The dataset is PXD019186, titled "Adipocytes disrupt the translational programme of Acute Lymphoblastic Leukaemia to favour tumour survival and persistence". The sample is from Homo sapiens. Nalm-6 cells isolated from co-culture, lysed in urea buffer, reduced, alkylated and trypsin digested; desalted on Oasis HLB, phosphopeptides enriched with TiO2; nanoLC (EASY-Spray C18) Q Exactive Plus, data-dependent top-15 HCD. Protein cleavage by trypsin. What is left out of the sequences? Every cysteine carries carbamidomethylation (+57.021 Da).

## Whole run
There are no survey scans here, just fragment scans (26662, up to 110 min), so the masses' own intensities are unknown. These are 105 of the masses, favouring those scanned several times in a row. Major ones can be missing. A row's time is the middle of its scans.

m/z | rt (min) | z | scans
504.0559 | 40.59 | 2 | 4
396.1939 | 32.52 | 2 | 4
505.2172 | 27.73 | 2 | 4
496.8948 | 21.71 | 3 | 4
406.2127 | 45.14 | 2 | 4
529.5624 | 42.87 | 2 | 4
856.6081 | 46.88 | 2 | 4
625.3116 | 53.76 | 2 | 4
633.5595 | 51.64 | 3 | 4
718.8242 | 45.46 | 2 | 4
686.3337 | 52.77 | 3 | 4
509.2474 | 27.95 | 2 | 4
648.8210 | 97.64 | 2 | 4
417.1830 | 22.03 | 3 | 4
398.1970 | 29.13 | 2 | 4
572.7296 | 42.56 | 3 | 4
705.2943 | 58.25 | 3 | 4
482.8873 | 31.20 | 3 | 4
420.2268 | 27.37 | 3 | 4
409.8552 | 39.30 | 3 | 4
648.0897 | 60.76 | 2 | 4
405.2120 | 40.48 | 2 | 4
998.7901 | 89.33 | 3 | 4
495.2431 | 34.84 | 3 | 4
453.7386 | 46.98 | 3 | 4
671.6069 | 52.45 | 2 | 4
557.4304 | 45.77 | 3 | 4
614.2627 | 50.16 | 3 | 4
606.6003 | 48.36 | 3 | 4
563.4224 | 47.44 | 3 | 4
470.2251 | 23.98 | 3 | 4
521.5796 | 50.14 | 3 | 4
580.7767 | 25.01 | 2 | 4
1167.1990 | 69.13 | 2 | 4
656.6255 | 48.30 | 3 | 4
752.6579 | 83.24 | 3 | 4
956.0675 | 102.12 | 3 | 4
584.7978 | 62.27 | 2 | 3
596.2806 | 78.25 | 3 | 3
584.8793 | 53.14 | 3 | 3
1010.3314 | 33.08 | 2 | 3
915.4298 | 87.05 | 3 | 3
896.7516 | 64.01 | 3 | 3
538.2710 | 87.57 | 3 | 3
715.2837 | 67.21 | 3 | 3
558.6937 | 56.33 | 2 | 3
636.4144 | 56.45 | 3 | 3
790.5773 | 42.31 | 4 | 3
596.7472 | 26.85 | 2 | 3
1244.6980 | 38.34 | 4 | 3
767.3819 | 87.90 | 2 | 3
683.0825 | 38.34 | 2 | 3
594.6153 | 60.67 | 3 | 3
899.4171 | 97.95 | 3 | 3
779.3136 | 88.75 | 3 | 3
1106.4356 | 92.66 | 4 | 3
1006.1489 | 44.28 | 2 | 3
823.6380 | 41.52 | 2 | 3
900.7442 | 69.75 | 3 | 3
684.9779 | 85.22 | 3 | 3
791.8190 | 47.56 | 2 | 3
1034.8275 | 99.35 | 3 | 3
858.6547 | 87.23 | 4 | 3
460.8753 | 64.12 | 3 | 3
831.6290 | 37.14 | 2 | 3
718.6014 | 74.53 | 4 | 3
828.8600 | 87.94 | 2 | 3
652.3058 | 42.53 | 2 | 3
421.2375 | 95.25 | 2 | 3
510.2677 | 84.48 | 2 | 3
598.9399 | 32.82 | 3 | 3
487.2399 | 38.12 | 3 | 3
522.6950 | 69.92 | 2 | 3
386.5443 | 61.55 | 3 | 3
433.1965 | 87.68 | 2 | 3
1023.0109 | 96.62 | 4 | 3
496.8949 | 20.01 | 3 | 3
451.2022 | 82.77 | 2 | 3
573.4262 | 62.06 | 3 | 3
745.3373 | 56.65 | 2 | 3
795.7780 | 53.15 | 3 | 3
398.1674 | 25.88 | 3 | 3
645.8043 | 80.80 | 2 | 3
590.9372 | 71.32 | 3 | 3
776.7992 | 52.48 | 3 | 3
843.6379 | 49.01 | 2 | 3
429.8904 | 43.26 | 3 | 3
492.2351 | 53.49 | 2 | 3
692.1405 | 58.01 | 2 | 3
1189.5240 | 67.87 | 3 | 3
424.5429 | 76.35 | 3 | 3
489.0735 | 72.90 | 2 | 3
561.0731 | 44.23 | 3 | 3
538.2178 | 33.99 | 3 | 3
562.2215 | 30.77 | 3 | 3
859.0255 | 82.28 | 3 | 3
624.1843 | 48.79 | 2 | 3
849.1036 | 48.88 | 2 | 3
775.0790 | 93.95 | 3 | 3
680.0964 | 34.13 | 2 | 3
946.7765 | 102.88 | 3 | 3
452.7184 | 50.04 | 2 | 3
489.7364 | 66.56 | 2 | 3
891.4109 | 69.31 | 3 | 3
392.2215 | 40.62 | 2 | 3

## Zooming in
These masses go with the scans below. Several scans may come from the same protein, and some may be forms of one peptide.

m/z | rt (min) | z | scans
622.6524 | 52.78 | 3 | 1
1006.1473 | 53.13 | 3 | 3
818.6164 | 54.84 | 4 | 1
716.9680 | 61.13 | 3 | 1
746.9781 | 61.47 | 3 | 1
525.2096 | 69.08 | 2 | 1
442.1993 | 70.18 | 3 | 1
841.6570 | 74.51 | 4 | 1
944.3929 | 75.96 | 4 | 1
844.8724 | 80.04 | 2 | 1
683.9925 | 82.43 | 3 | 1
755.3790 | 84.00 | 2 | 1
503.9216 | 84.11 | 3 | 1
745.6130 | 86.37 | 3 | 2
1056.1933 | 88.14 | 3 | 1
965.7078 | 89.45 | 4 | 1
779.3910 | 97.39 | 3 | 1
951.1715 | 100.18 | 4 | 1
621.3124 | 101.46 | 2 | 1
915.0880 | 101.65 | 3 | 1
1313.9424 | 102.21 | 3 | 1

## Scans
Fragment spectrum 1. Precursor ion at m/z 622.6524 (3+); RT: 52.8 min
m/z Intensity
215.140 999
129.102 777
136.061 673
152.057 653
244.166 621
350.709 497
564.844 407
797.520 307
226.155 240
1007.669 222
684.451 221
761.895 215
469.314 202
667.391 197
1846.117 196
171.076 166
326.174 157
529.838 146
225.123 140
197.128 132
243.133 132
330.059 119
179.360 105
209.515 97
Possible identities:
1. ELTSTCS[Phospho]PIISKPKPK [leaning, 70%]
2. ELTS[Phospho]TCSPIISKPKPK [doubtful, 10%]
3. ELTST[Phospho]CSPIISKPKPK [doubtful, 5%]
The peaks do not settle the modification site.
Protein: Heat shock 70 kDa protein 4 (HSPA4, P34932)
Peak assignments for the first candidate:
| m/z | ion |
|---|---|
| 215.140 | a2 |
| 129.102 | y1-H2O |
| 244.166 | y2 |
| 797.520 | y7 |
| 226.155 | y2-H2O |
| 1007.669 | y9 |
| 684.451 | y6 |
| 761.895 | y13 2+ |
| 469.314 | y4 |
| 326.174 | b3-H2O |
| 225.123 | b2-H2O |
| 243.133 | b2 |

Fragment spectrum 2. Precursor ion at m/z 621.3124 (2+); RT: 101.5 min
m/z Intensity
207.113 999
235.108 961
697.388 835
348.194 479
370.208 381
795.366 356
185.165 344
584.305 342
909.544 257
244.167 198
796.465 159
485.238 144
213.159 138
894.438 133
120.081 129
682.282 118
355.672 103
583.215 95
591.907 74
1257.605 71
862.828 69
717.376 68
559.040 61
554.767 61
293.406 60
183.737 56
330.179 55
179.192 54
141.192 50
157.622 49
Possible identities:
1. SFLVIVDGS[Phospho]PK [confident, 99%]
Protein: GDNF-inducible zinc finger protein 1 (GZF1, Q9H116)
Peak assignments:
| m/z | ion |
|---|---|
| 207.113 | a2 |
| 235.108 | b2 |
| 697.388 | y7-H3PO4 |
| 348.194 | b3 |
| 370.208 | y4-H3PO4 |
| 795.366 | y7 |
| 185.165 | internal LV-CO |
| 584.305 | y6-H3PO4 |
| 909.544 | y9-H3PO4 |
| 244.167 | y2 |
| 796.465 | y8-H3PO4 |
| 485.238 | y5-H3PO4 |
| 213.159 | internal LV |
| 894.438 | y8 |
| 120.081 | F immonium |
| 682.282 | y6 |
| 583.215 | y5 |
| 330.179 | b3-H2O |

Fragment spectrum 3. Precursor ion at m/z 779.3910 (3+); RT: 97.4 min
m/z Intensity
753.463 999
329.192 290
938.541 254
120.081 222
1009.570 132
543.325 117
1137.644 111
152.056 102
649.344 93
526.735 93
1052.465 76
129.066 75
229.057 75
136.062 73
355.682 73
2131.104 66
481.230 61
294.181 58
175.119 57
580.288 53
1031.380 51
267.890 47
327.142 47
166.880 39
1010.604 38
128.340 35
Possible identities:
1. RIS[Phospho]IVENCFGAAGQPLTIPGR [fairly confident, 90%]
Protein: Pleckstrin homology domain-containing family F member 2 (PLEKHF2, Q9H8W4)
Peak assignments:
| m/z | ion |
|---|---|
| 753.463 | y7 |
| 329.192 | y3 |
| 938.541 | y9 |
| 120.081 | F immonium |
| 1009.570 | y10 |
| 543.325 | y5 |
| 1137.644 | y12 |
| 649.344 | b5 |
| 526.735 | b8 2+ |
| 1052.465 | b8 |
| 129.066 | internal GA |
| 175.119 | y1 |

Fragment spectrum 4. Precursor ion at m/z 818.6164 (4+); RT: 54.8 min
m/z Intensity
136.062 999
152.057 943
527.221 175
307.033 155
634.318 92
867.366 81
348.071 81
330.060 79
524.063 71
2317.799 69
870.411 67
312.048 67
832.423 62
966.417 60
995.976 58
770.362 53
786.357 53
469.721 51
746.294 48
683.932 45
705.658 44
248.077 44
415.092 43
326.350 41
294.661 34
Possible identities:
1. SGSSHAPQDVSLSYPQHHVGNSS[Phospho]PTSTSPSR [doubtful, 35%]
2. SGSSHAPQDVSLSYPQHHVGNS[Phospho]SPTSTSPSR [doubtful, 10%]
3. SGSSHAPQDVSLSY[Phospho]PQHHVGNSSPTSTSPSR [doubtful, 5%]
4. SGSSHAPQDVSLS[Phospho]YPQHHVGNSSPTSTSPSR [doubtful, 5%]
The peaks do not settle the modification site.
Protein: RNA-binding protein 7 (RBM7, Q9Y580), if the peptide is right
Peak assignments for the first candidate:
| m/z | ion |
|---|---|
| 527.221 | b6 |
| 634.318 | y6 |
| 867.366 | b9 |
| 832.423 | y8 |
| 966.417 | b10 |

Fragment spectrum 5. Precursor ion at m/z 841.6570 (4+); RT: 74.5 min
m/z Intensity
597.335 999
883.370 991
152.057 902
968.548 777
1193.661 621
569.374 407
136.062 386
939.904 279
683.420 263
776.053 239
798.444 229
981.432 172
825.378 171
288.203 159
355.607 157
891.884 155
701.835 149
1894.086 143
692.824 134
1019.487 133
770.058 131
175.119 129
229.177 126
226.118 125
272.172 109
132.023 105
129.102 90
Possible identities:
1. QRQPPGTQQSHSS[Phospho]PGEITSSPQGLDNPALLR [tentative, 50%]
2. QRQPPGTQQSHS[Phospho]SPGEITSSPQGLDNPALLR [doubtful, 15%]
3. QRQPPGTQQS[Phospho]HSSPGEITSSPQGLDNPALLR [doubtful, 10%]
4. QRQPPGT[Phospho]QQSHSSPGEITSSPQGLDNPALLR [doubtful, 5%]
The peaks do not settle the modification site.
Protein: Protein DDI1 homolog 2 (DDI2, Q5TDH0), if the peptide is right
Peak assignments for the first candidate:
| m/z | ion |
|---|---|
| 597.335 | y11 2+ |
| 883.370 | b16-NH3 2+ |
| 968.548 | y9 |
| 1193.661 | y11 |
| 569.374 | y5 |
| 939.904 | b17-NH3 2+ |
| 683.420 | y6 |
| 798.444 | y7 |
| 288.203 | y2 |
| 891.884 | b16 2+ |
| 175.119 | y1 |
| 226.118 | internal QP |

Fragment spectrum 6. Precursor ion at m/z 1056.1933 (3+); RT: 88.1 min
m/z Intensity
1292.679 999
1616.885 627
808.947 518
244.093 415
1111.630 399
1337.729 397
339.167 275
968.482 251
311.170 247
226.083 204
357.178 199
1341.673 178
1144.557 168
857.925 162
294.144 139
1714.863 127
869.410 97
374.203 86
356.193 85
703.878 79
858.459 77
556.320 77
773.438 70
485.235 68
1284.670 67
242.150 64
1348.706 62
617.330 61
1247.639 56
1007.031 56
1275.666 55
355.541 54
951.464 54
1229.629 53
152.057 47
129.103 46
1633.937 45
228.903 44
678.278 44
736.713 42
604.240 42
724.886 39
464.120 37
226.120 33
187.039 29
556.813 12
Possible identities:
1. ENLQPQSSGVQGQVPIS[Phospho]PEPLQRPEMLK [fairly confident, 90%]
Protein: CUE domain-containing protein 2 (CUEDC2, Q9H467)
Peak assignments:
| m/z | ion |
|---|---|
| 1292.679 | y24-H3PO4 2+ |
| 1616.885 | y14-H3PO4 |
| 808.947 | y14-H3PO4 2+ |
| 244.093 | b2 |
| 1111.630 | y9 |
| 1337.729 | y11 |
| 339.167 | b3-H2O |
| 226.083 | b2-H2O |
| 357.178 | b3 |
| 1341.673 | y24 2+ |
| 1714.863 | y14 |
| 356.193 | internal NLQ |
| 703.878 | y12-H3PO4 2+ |
| 556.320 | y9 2+ |
| 773.438 | y6 |
| 485.235 | b4 |
| 242.150 | internal LQ |
| 617.330 | y5 |
| 129.103 | y1-H2O |
| 604.240 | internal PIS[Phospho]PE |
| 226.120 | internal QP |

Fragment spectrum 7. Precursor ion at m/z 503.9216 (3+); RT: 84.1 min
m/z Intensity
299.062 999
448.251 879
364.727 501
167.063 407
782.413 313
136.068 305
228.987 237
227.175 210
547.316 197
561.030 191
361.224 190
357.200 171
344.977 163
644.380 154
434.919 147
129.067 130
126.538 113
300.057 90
Possible identities:
1. QILIACS[Phospho]PVSSVR [fairly confident, 90%]
Protein: Deoxynucleotidyltransferase terminal-interacting protein 2 (DNTTIP2, Q5QJE6)
Peak assignments:
| m/z | ion |
|---|---|
| 448.251 | y4 |
| 547.316 | y5 |
| 361.224 | y3 |
| 357.200 | y7-H3PO4 2+ |
| 644.380 | y6 |

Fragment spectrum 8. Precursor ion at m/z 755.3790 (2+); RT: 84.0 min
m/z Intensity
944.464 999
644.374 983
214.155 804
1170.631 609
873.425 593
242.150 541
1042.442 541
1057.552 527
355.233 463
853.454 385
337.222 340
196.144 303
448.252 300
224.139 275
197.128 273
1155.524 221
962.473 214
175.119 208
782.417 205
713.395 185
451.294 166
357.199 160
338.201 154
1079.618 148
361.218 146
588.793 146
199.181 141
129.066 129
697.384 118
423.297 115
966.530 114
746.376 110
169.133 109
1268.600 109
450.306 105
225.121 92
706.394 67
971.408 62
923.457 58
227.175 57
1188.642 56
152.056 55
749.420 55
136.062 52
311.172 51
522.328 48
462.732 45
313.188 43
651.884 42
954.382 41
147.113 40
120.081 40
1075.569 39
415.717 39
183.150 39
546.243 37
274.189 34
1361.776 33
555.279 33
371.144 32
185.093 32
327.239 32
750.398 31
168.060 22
Same neutral mass as scan 7, in a different charge state and at about the same time. Shared peaks include scan 7's y3, y4 and y6.
Possible identities:
1. QILIACS[Phospho]PVSSVR [confident, 99%]
Protein: Deoxynucleotidyltransferase terminal-interacting protein 2 (DNTTIP2, Q5QJE6)
Peak assignments:
| m/z | ion |
|---|---|
| 944.464 | y9-H3PO4 |
| 644.374 | y6 |
| 214.155 | a2 |
| 1170.631 | y11-H3PO4 |
| 873.425 | y8-H3PO4 |
| 242.150 | b2 |
| 1042.442 | y9 |
| 1057.552 | y10-H3PO4 |
| 355.233 | b3 |
| 337.222 | b3-H2O |
| 448.252 | y4 |
| 224.139 | b2-H2O |
| 197.128 | internal PV |
| 1155.524 | y10 |
| 175.119 | y1 |
| 713.395 | y7-H3PO4 |
| 451.294 | b4-NH3 |
| 357.199 | y7-H3PO4 2+ |
| 338.201 | b3-NH3 |
| 361.218 | y3 |
| 199.181 | internal IL-CO |
| 746.376 | precursor-H2O 2+ |
| 169.133 | internal PV-CO |
| 1268.600 | y11 |
| 450.306 | b4-H2O |
| 225.121 | b2-NH3 |
| 706.394 | precursor-H3PO4 2+ |
| 971.408 | y8 |
| 227.175 | internal IL |
| 522.328 | b5-NH3 |
| 954.382 | y8-NH3 |
| 274.189 | y2 |
| 327.239 | a3 |

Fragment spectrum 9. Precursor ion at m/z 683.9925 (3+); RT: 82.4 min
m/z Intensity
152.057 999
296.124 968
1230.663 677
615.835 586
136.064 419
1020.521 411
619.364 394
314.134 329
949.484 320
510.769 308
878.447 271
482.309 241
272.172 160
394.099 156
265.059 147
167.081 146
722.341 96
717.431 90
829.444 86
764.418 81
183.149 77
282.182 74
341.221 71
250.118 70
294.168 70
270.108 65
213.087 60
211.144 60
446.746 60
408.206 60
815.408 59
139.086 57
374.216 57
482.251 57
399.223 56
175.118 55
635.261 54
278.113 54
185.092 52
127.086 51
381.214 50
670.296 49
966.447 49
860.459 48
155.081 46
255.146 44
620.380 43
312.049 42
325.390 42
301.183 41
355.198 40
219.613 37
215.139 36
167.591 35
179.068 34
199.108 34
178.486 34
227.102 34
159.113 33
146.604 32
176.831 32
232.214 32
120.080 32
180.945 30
Possible identities:
1. S[Phospho]PEPDTLPLAAGSDHPLPR [confident, 98%]
Protein: F-box/LRR-repeat protein 19 (FBXL19, Q6PCT2)
Peak assignments:
| m/z | ion |
|---|---|
| 296.124 | b3-H3PO4 |
| 1230.663 | y12 |
| 615.835 | y12 2+ |
| 1020.521 | y10 |
| 619.364 | y5 |
| 314.134 | internal PDT |
| 949.484 | y9 |
| 510.769 | y10 2+ |
| 878.447 | y8 |
| 482.309 | y4 |
| 272.172 | y2 |
| 394.099 | b3 |
| 265.059 | b2 |
| 167.081 | b2-H3PO4 |
| 722.341 | b7-H3PO4 |
| 183.149 | internal LP-CO |
| 282.182 | internal PLA |
| 213.087 | internal PD |
| 211.144 | internal LP |
| 175.118 | y1 |
| 185.092 | internal PD-CO |
| 255.146 | y2-NH3 |
| 215.139 | internal TL |
| 199.108 | internal PE-CO |
| 227.102 | internal PE |

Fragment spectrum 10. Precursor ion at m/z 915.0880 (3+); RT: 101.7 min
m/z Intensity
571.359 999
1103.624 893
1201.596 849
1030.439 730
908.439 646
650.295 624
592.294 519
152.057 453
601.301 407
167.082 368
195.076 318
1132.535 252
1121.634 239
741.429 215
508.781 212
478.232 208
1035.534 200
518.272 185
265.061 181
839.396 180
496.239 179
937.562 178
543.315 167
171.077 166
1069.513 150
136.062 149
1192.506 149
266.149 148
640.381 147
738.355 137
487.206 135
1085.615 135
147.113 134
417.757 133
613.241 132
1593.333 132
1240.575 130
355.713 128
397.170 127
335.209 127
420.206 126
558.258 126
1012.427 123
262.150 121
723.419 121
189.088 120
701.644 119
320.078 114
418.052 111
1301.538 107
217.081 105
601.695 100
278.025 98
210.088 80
Possible identities:
1. EPTSVSENEGISTIPS[Phospho]PVTS[Phospho]PVLSR [fairly confident, 90%]
Protein: Phospholipase DDHD1 (DDHD1, Q8NEL9)
Peak assignments:
| m/z | ion |
|---|---|
| 571.359 | y5 |
| 1201.596 | y11-H3PO4 |
| 1030.439 | b10 |
| 650.295 | y11 2+ |
| 601.301 | y11-H3PO4 2+ |
| 741.429 | y7-H3PO4 |
| 1035.534 | y9 |
| 518.272 | y9 2+ |
| 265.061 | internal PS[Phospho] |
| 839.396 | y7 |
| 496.239 | b5-H2O |
| 937.562 | y9-H3PO4 |
| 171.077 | internal TS-H2O |
| 640.381 | y6-H3PO4 |
| 738.355 | y6 |
| 397.170 | b4-H2O |
| 420.206 | y7 2+ |
| 1012.427 | b10-H2O |
| 262.150 | y2 |
| 189.088 | internal TS |
| 217.081 | internal SE |

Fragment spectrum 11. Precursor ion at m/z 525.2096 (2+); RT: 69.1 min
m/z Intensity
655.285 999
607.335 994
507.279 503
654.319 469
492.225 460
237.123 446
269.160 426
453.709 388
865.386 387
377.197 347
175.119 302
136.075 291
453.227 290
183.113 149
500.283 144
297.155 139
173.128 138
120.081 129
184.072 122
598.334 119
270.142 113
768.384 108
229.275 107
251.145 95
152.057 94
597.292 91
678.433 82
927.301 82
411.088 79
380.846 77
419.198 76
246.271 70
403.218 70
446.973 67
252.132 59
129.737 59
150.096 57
Possible identities:
1. NS[Phospho]LYDMAR [confident, 99%]
Protein: RNA-binding protein 4B (RBM4B, Q9BQ04) (or a close relative)
Peak assignments:
| m/z | ion |
|---|---|
| 655.285 | y5 |
| 492.225 | y4 |
| 377.197 | y3 |
| 175.119 | y1 |
| 136.075 | Y immonium |
| 297.155 | b3-H3PO4 |
| 184.072 | b2-H3PO4 |
| 419.198 | y7-H3PO4 2+ |

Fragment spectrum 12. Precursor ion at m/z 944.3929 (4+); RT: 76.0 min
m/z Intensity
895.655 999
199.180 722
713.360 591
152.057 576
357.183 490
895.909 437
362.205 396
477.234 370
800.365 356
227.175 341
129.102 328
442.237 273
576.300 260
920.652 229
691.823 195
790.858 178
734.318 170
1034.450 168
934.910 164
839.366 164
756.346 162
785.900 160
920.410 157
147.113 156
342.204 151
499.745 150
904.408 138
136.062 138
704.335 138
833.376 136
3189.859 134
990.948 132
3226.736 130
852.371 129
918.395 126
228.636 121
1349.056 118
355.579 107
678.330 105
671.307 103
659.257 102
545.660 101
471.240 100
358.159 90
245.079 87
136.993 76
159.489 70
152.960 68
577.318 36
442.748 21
Possible identities:
1. ILDELDKDDSTHES[Phospho]LSQES[Phospho]ESEEDGIHVDSQK [doubtful, 25%]
2. ILDELDKDDSTHES[Phospho]LSQESES[Phospho]EEDGIHVDSQK [doubtful, 25%]
3. ILDELDKDDSTHES[Phospho]LS[Phospho]QESESEEDGIHVDSQK [doubtful, 15%]
4. ILDELDKDDSTHESLS[Phospho]QES[Phospho]ESEEDGIHVDSQK [doubtful, 5%]
The peaks do not settle the modification site.
Protein: RNA polymerase II-associated protein 3 (RPAP3, Q9H6T3), if the peptide is right
Peak assignments for the first candidate:
| m/z | ion |
|---|---|
| 199.180 | a2 |
| 713.360 | y6 |
| 357.183 | y6 2+ |
| 362.205 | y3 |
| 477.234 | y4 |
| 227.175 | b2 |
| 129.102 | y1-H2O |
| 442.237 | y8 2+ |
| 576.300 | y5 |
| 691.823 | b12 2+ |
| 790.858 | b14-H3PO4 2+ |
| 756.346 | b13 2+ |
| 147.113 | y1 |
| 342.204 | b3 |
| 499.745 | y9 2+ |
| 471.240 | b4 |
| 358.159 | internal LDE |
| 245.079 | internal DE |

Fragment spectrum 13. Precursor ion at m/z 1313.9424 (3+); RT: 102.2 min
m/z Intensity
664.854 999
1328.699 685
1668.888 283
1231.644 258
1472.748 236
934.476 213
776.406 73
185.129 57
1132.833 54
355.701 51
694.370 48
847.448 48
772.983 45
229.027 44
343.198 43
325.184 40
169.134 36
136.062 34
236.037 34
Possible identities:
1. ALASIYS[Phospho]PDHTNNSFSSNPSTPVGSPPSLSAGTAVWSR [doubtful, 25%]
2. ALASIYSPDHTNNSFSSNPST[Phospho]PVGSPPSLSAGTAVWSR [doubtful, 5%]
3. ALASIYSPDHTNNSFSS[Phospho]NPSTPVGSPPSLSAGTAVWSR [doubtful, 5%]
4. ALASIYSPDHTNNS[Phospho]FSSNPSTPVGSPPSLSAGTAVWSR [doubtful, 5%]
The peaks do not settle the modification site.
Protein: Transcription factor 4 (TCF4, P15884), if the peptide is right
Peak assignments for the first candidate:
| m/z | ion |
|---|---|
| 664.854 | y13 2+ |
| 1328.699 | y13 |
| 1668.888 | y17 |
| 1231.644 | y12 |
| 1472.748 | y15 |
| 934.476 | y9 |
| 776.406 | y7 |
| 185.129 | b2 |
| 847.448 | y8 |
| 343.198 | b4 |
| 325.184 | b4-H2O |

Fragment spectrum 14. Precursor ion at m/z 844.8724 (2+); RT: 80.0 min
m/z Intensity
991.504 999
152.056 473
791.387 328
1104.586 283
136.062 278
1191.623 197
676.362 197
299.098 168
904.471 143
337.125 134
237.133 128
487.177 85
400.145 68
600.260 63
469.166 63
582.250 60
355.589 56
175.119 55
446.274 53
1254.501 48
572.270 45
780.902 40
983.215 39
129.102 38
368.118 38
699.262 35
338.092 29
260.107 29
Possible identities:
1. GS[Phospho]GDTSISIDTEASIR [fairly confident, 95%]
Protein: Leucine-rich repeat flightless-interacting protein 1 (LRRFIP1, Q32MZ4)
Peak assignments:
| m/z | ion |
|---|---|
| 991.504 | y9 |
| 791.387 | y7 |
| 1104.586 | y10 |
| 1191.623 | y11 |
| 676.362 | y6 |
| 299.098 | b4-H3PO4 |
| 904.471 | y8 |
| 487.177 | b6-H3PO4 |
| 400.145 | b5-H3PO4 |
| 600.260 | b7-H3PO4 |
| 175.119 | y1 |
| 446.274 | y4 |

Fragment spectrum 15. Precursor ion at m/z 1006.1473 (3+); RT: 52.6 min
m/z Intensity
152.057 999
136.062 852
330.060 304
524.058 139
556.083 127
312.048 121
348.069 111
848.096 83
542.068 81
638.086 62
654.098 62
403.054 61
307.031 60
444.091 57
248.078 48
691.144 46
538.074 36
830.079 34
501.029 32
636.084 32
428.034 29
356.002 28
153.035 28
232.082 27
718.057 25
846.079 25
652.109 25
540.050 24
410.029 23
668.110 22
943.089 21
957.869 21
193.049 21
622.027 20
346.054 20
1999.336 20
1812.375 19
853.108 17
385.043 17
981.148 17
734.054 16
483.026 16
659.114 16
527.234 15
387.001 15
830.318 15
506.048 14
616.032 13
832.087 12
Possible identities: none found

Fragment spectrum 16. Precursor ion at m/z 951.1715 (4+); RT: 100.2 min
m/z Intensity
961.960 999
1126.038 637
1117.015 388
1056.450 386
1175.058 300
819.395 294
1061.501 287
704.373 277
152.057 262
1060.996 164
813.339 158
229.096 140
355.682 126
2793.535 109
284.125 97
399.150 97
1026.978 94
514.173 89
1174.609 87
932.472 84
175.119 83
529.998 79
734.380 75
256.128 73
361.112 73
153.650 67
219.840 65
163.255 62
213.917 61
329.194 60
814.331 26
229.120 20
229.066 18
Possible identities:
1. ADPGEDDLGGTVDIVES[Phospho]EPENDHGVELLDQNSSIR [fairly confident, 90%]
Protein: Zinc finger Y-chromosomal protein (ZFY, P08048) (or a close relative)
Peak assignments:
| m/z | ion |
|---|---|
| 961.960 | y17 2+ |
| 1175.058 | y21-H3PO4 2+ |
| 819.395 | y7 |
| 1061.501 | y19-H3PO4 2+ isotope |
| 704.373 | y6 |
| 1060.996 | y19-H3PO4 2+ |
| 813.339 | b8 |
| 284.125 | b3 |
| 399.150 | internal DPGE |
| 1174.609 | y10 |
| 932.472 | y8 |
| 175.119 | y1 |
| 734.380 | y13 2+ |
| 256.128 | a3 |
| 229.120 | internal DL |

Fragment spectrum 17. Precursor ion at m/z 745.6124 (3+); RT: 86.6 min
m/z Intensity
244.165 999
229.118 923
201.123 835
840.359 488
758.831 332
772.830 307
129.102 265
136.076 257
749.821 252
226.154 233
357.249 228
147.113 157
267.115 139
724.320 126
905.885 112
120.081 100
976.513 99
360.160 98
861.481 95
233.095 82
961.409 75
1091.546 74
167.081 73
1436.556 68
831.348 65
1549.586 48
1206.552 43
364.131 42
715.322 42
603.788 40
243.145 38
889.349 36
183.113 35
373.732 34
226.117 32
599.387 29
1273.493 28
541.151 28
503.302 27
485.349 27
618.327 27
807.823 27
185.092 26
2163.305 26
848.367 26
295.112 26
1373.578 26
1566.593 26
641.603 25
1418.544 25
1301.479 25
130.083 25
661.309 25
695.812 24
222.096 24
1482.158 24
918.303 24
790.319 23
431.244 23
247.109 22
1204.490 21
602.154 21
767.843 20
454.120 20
Possible identities:
1. VEMYS[Phospho]GS[Phospho]DDDDDFNKLPK [leaning, 80%]
2. VEMY[Phospho]SGS[Phospho]DDDDDFNKLPK [doubtful, 20%]
The peaks do not settle the modification site.
Protein: Eukaryotic translation initiation factor 5B (EIF5B, O60841)
Peak assignments for the first candidate:
| m/z | ion |
|---|---|
| 244.165 | y2 |
| 229.118 | b2 |
| 201.123 | a2 |
| 129.102 | y1-H2O |
| 136.076 | Y immonium |
| 226.154 | y2-H2O |
| 357.249 | y3 |
| 147.113 | y1 |
| 267.115 | internal MY-CO |
| 724.320 | y13-H3PO4 2+ |
| 120.081 | F immonium |
| 976.513 | y8 |
| 360.160 | b3 |
| 861.481 | y7 |
| 1091.546 | y9 |
| 1206.552 | y10 |
| 603.788 | y10 2+ |
| 243.145 | internal NK |
| 889.349 | y15-H3PO4 2+ |
| 373.732 | y6 2+ |
| 599.387 | y5 |
| 485.349 | y4 |
| 807.823 | y14-H3PO4 2+ |
| 295.112 | internal MY |
| 661.309 | y11 2+ |
| 695.812 | y12-H3PO4 2+ |
| 431.244 | y7 2+ |

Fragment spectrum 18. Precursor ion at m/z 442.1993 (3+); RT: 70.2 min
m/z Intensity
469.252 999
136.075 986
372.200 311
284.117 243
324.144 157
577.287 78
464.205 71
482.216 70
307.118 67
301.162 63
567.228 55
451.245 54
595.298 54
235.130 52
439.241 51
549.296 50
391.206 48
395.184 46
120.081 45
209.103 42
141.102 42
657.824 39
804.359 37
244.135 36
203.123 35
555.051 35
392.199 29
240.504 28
Possible identities:
1. WHASLYPAS[Phospho]GR [confident, 99%]
Protein: Eukaryotic translation initiation factor 4E transporter (EIF4ENIF1, Q9NRA8)
Peak assignments:
| m/z | ion |
|---|---|
| 469.252 | y5-H3PO4 |
| 136.075 | Y immonium |
| 372.200 | y4-H3PO4 |
| 284.117 | y5 2+ |
| 324.144 | b2 |
| 577.287 | b5-H2O |
| 464.205 | b4-H2O |
| 482.216 | b4 |
| 301.162 | y3-H3PO4 |
| 567.228 | y5 |
| 595.298 | b5 |
| 235.130 | y5-H3PO4 2+ |
| 395.184 | b3 |
| 209.103 | internal HA |

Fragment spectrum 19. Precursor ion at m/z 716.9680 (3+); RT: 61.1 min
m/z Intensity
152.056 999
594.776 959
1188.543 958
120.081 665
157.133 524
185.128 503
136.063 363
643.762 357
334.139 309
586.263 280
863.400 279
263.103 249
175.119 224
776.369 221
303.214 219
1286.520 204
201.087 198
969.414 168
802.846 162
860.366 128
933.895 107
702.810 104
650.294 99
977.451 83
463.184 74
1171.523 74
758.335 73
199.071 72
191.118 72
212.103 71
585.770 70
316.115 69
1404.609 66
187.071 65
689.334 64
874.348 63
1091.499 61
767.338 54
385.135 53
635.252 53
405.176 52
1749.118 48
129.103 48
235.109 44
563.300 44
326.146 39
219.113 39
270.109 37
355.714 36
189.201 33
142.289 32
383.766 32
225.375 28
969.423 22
Possible identities:
1. IAFDAESEPNNSSGS[Phospho]MEKR [fairly confident, 90%]
2. IAFDAESEPNNSS[Phospho]GSMEKR [doubtful, 10%]
The peaks do not settle the modification site.
Protein: Engulfment and cell motility protein 1 (ELMO1, Q92556)
Peak assignments for the first candidate:
| m/z | ion |
|---|---|
| 594.776 | y11-H3PO4 2+ |
| 1188.543 | y11-H3PO4 |
| 120.081 | F immonium |
| 157.133 | a2 |
| 185.128 | b2 |
| 643.762 | y11 2+ |
| 334.139 | internal AFD |
| 863.400 | y8-H3PO4 |
| 263.103 | internal FD |
| 175.119 | y1 |
| 776.369 | y7-H3PO4 |
| 303.214 | y2 |
| 1286.520 | y11 |
| 201.087 | internal AE |
| 969.414 | y18-H3PO4 2+ |
| 802.846 | y15-H3PO4 2+ |
| 860.366 | y16-H3PO4 2+ |
| 933.895 | y17-H3PO4 2+ |
| 702.810 | y13-H3PO4 2+ |
| 977.451 | y9-H3PO4 |
| 463.184 | internal FDAE |
| 191.118 | internal AF-CO |
| 212.103 | internal PN |
| 316.115 | internal DAE |
| 1404.609 | y13-H3PO4 |
| 187.071 | internal DA |
| 689.334 | y6-H3PO4 |
| 874.348 | y7 |
| 1091.499 | y10-H3PO4 |
| 767.338 | y14-H3PO4 2+ |
| 635.252 | y11-NH3 2+ |
| 405.176 | internal AFDA |
| 235.109 | internal FD-CO |
| 563.300 | y4 |
| 326.146 | internal PNN |
| 219.113 | internal AF |

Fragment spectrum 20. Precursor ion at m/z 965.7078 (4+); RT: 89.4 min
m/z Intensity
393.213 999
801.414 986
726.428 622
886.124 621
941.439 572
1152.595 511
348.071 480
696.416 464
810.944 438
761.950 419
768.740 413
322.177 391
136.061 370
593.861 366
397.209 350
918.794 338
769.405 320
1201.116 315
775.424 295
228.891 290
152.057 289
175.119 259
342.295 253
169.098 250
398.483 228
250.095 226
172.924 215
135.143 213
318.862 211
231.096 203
Possible identities:
1. [Gln->pyro-Glu]-QLPALDGSLMGPES[Phospho]PPAQEEEAPVS[Phospho]PHKKPAPQKR [leaning, 65%]
2. [Gln->pyro-Glu]-QLPALDGS[Phospho]LMGPESPPAQEEEAPVS[Phospho]PHKKPAPQKR [doubtful, 25%]
The peaks do not settle the modification site.
Protein: Protein KRI1 homolog (KRI1, Q8N9T8)
Peak assignments for the first candidate:
| m/z | ion |
|---|---|
| 393.213 | b4 |
| 726.428 | y13-H3PO4 2+ |
| 1152.595 | y20 2+ |
| 696.416 | y6 |
| 810.944 | y14 2+ |
| 761.950 | y14-H3PO4 2+ |
| 322.177 | b3 |
| 593.861 | y10 2+ |
| 397.209 | internal PALD |
| 1201.116 | y21 2+ |
| 775.424 | y13 2+ |
| 175.119 | y1 |
| 169.098 | internal PA |

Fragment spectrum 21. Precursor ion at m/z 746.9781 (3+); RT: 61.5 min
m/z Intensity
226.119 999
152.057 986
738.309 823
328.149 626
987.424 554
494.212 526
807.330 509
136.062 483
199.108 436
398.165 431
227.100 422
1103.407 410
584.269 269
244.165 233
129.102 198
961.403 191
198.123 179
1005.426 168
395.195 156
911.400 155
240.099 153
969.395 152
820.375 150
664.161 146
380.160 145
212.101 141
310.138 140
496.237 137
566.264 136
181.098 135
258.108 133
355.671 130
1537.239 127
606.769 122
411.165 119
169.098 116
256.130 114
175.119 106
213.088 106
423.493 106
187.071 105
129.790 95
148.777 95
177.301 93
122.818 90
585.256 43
Possible identities:
1. EGAASPAPETPQPTS[Phospho]PETS[Phospho]PK [fairly confident, 85%]
Protein: Coiled-coil domain-containing protein 9 (CCDC9, Q9Y3X0)
Peak assignments:
| m/z | ion |
|---|---|
| 738.309 | y6 |
| 328.149 | internal PET |
| 807.330 | y7-H3PO4 |
| 398.165 | b5-H2O |
| 1103.407 | y9 |
| 584.269 | b7 |
| 244.165 | y2 |
| 129.102 | y1-H2O |
| 1005.426 | y9-H3PO4 |
| 395.195 | internal PAPE |
| 911.400 | b10 |
| 240.099 | b3-H2O |
| 310.138 | internal PET-H2O |
| 496.237 | internal PAPET |
| 566.264 | b7-H2O |
| 258.108 | b3 |
| 411.165 | y3 |
| 256.130 | internal ASP |
| 187.071 | b2 |

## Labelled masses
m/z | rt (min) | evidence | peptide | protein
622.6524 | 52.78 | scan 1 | ELTSTCS[Phospho]PIISKPKPK (site uncertain) | HSPA4
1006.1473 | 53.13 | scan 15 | unknown | -
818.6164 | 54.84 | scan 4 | SGSSHAPQDVSLSYPQHHVGNSS[Phospho]PTSTSPSR (only a guess) | RBM7, if the peptide is right
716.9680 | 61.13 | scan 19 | IAFDAESEPNNSSGS[Phospho]MEKR (site uncertain) | ELMO1
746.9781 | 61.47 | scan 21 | EGAASPAPETPQPTS[Phospho]PETS[Phospho]PK | CCDC9
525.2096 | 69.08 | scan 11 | NS[Phospho]LYDMAR | RBM4B (or a close relative)
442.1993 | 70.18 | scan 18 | WHASLYPAS[Phospho]GR | EIF4ENIF1
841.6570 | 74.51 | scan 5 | QRQPPGTQQSHSS[Phospho]PGEITSSPQGLDNPALLR (uncertain) | DDI2, if the peptide is right
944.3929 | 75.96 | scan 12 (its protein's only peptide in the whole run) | ILDELDKDDSTHES[Phospho]LSQES[Phospho]ESEEDGIHVDSQK (only a guess) | RPAP3, if the peptide is right (rests on one peptide)
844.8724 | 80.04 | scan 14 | GS[Phospho]GDTSISIDTEASIR | LRRFIP1
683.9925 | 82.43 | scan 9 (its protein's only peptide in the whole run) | S[Phospho]PEPDTLPLAAGSDHPLPR | FBXL19 (rests on one peptide)
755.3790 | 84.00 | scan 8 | QILIACS[Phospho]PVSSVR | DNTTIP2
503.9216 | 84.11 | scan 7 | QILIACS[Phospho]PVSSVR | DNTTIP2
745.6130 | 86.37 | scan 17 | VEMYS[Phospho]GS[Phospho]DDDDDFNKLPK (site uncertain) | EIF5B
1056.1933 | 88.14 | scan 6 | ENLQPQSSGVQGQVPIS[Phospho]PEPLQRPEMLK | CUEDC2
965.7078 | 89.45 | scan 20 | [Gln->pyro-Glu]-QLPALDGSLMGPES[Phospho]PPAQEEEAPVS[Phospho]PHKKPAPQKR (site uncertain) | KRI1
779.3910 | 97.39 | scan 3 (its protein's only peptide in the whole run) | RIS[Phospho]IVENCFGAAGQPLTIPGR | PLEKHF2 (rests on one peptide)
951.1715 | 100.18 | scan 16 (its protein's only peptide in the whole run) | ADPGEDDLGGTVDIVES[Phospho]EPENDHGVELLDQNSSIR | ZFY (or a close relative) (rests on one peptide)
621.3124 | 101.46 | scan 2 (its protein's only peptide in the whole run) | SFLVIVDGS[Phospho]PK | GZF1 (rests on one peptide)
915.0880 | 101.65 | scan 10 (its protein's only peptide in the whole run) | EPTSVSENEGISTIPS[Phospho]PVTS[Phospho]PVLSR | DDHD1 (rests on one peptide)
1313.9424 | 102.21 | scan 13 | ALASIYS[Phospho]PDHTNNSFSSNPSTPVGSPPSLSAGTAVWSR (only a guess) | TCF4, if the peptide is right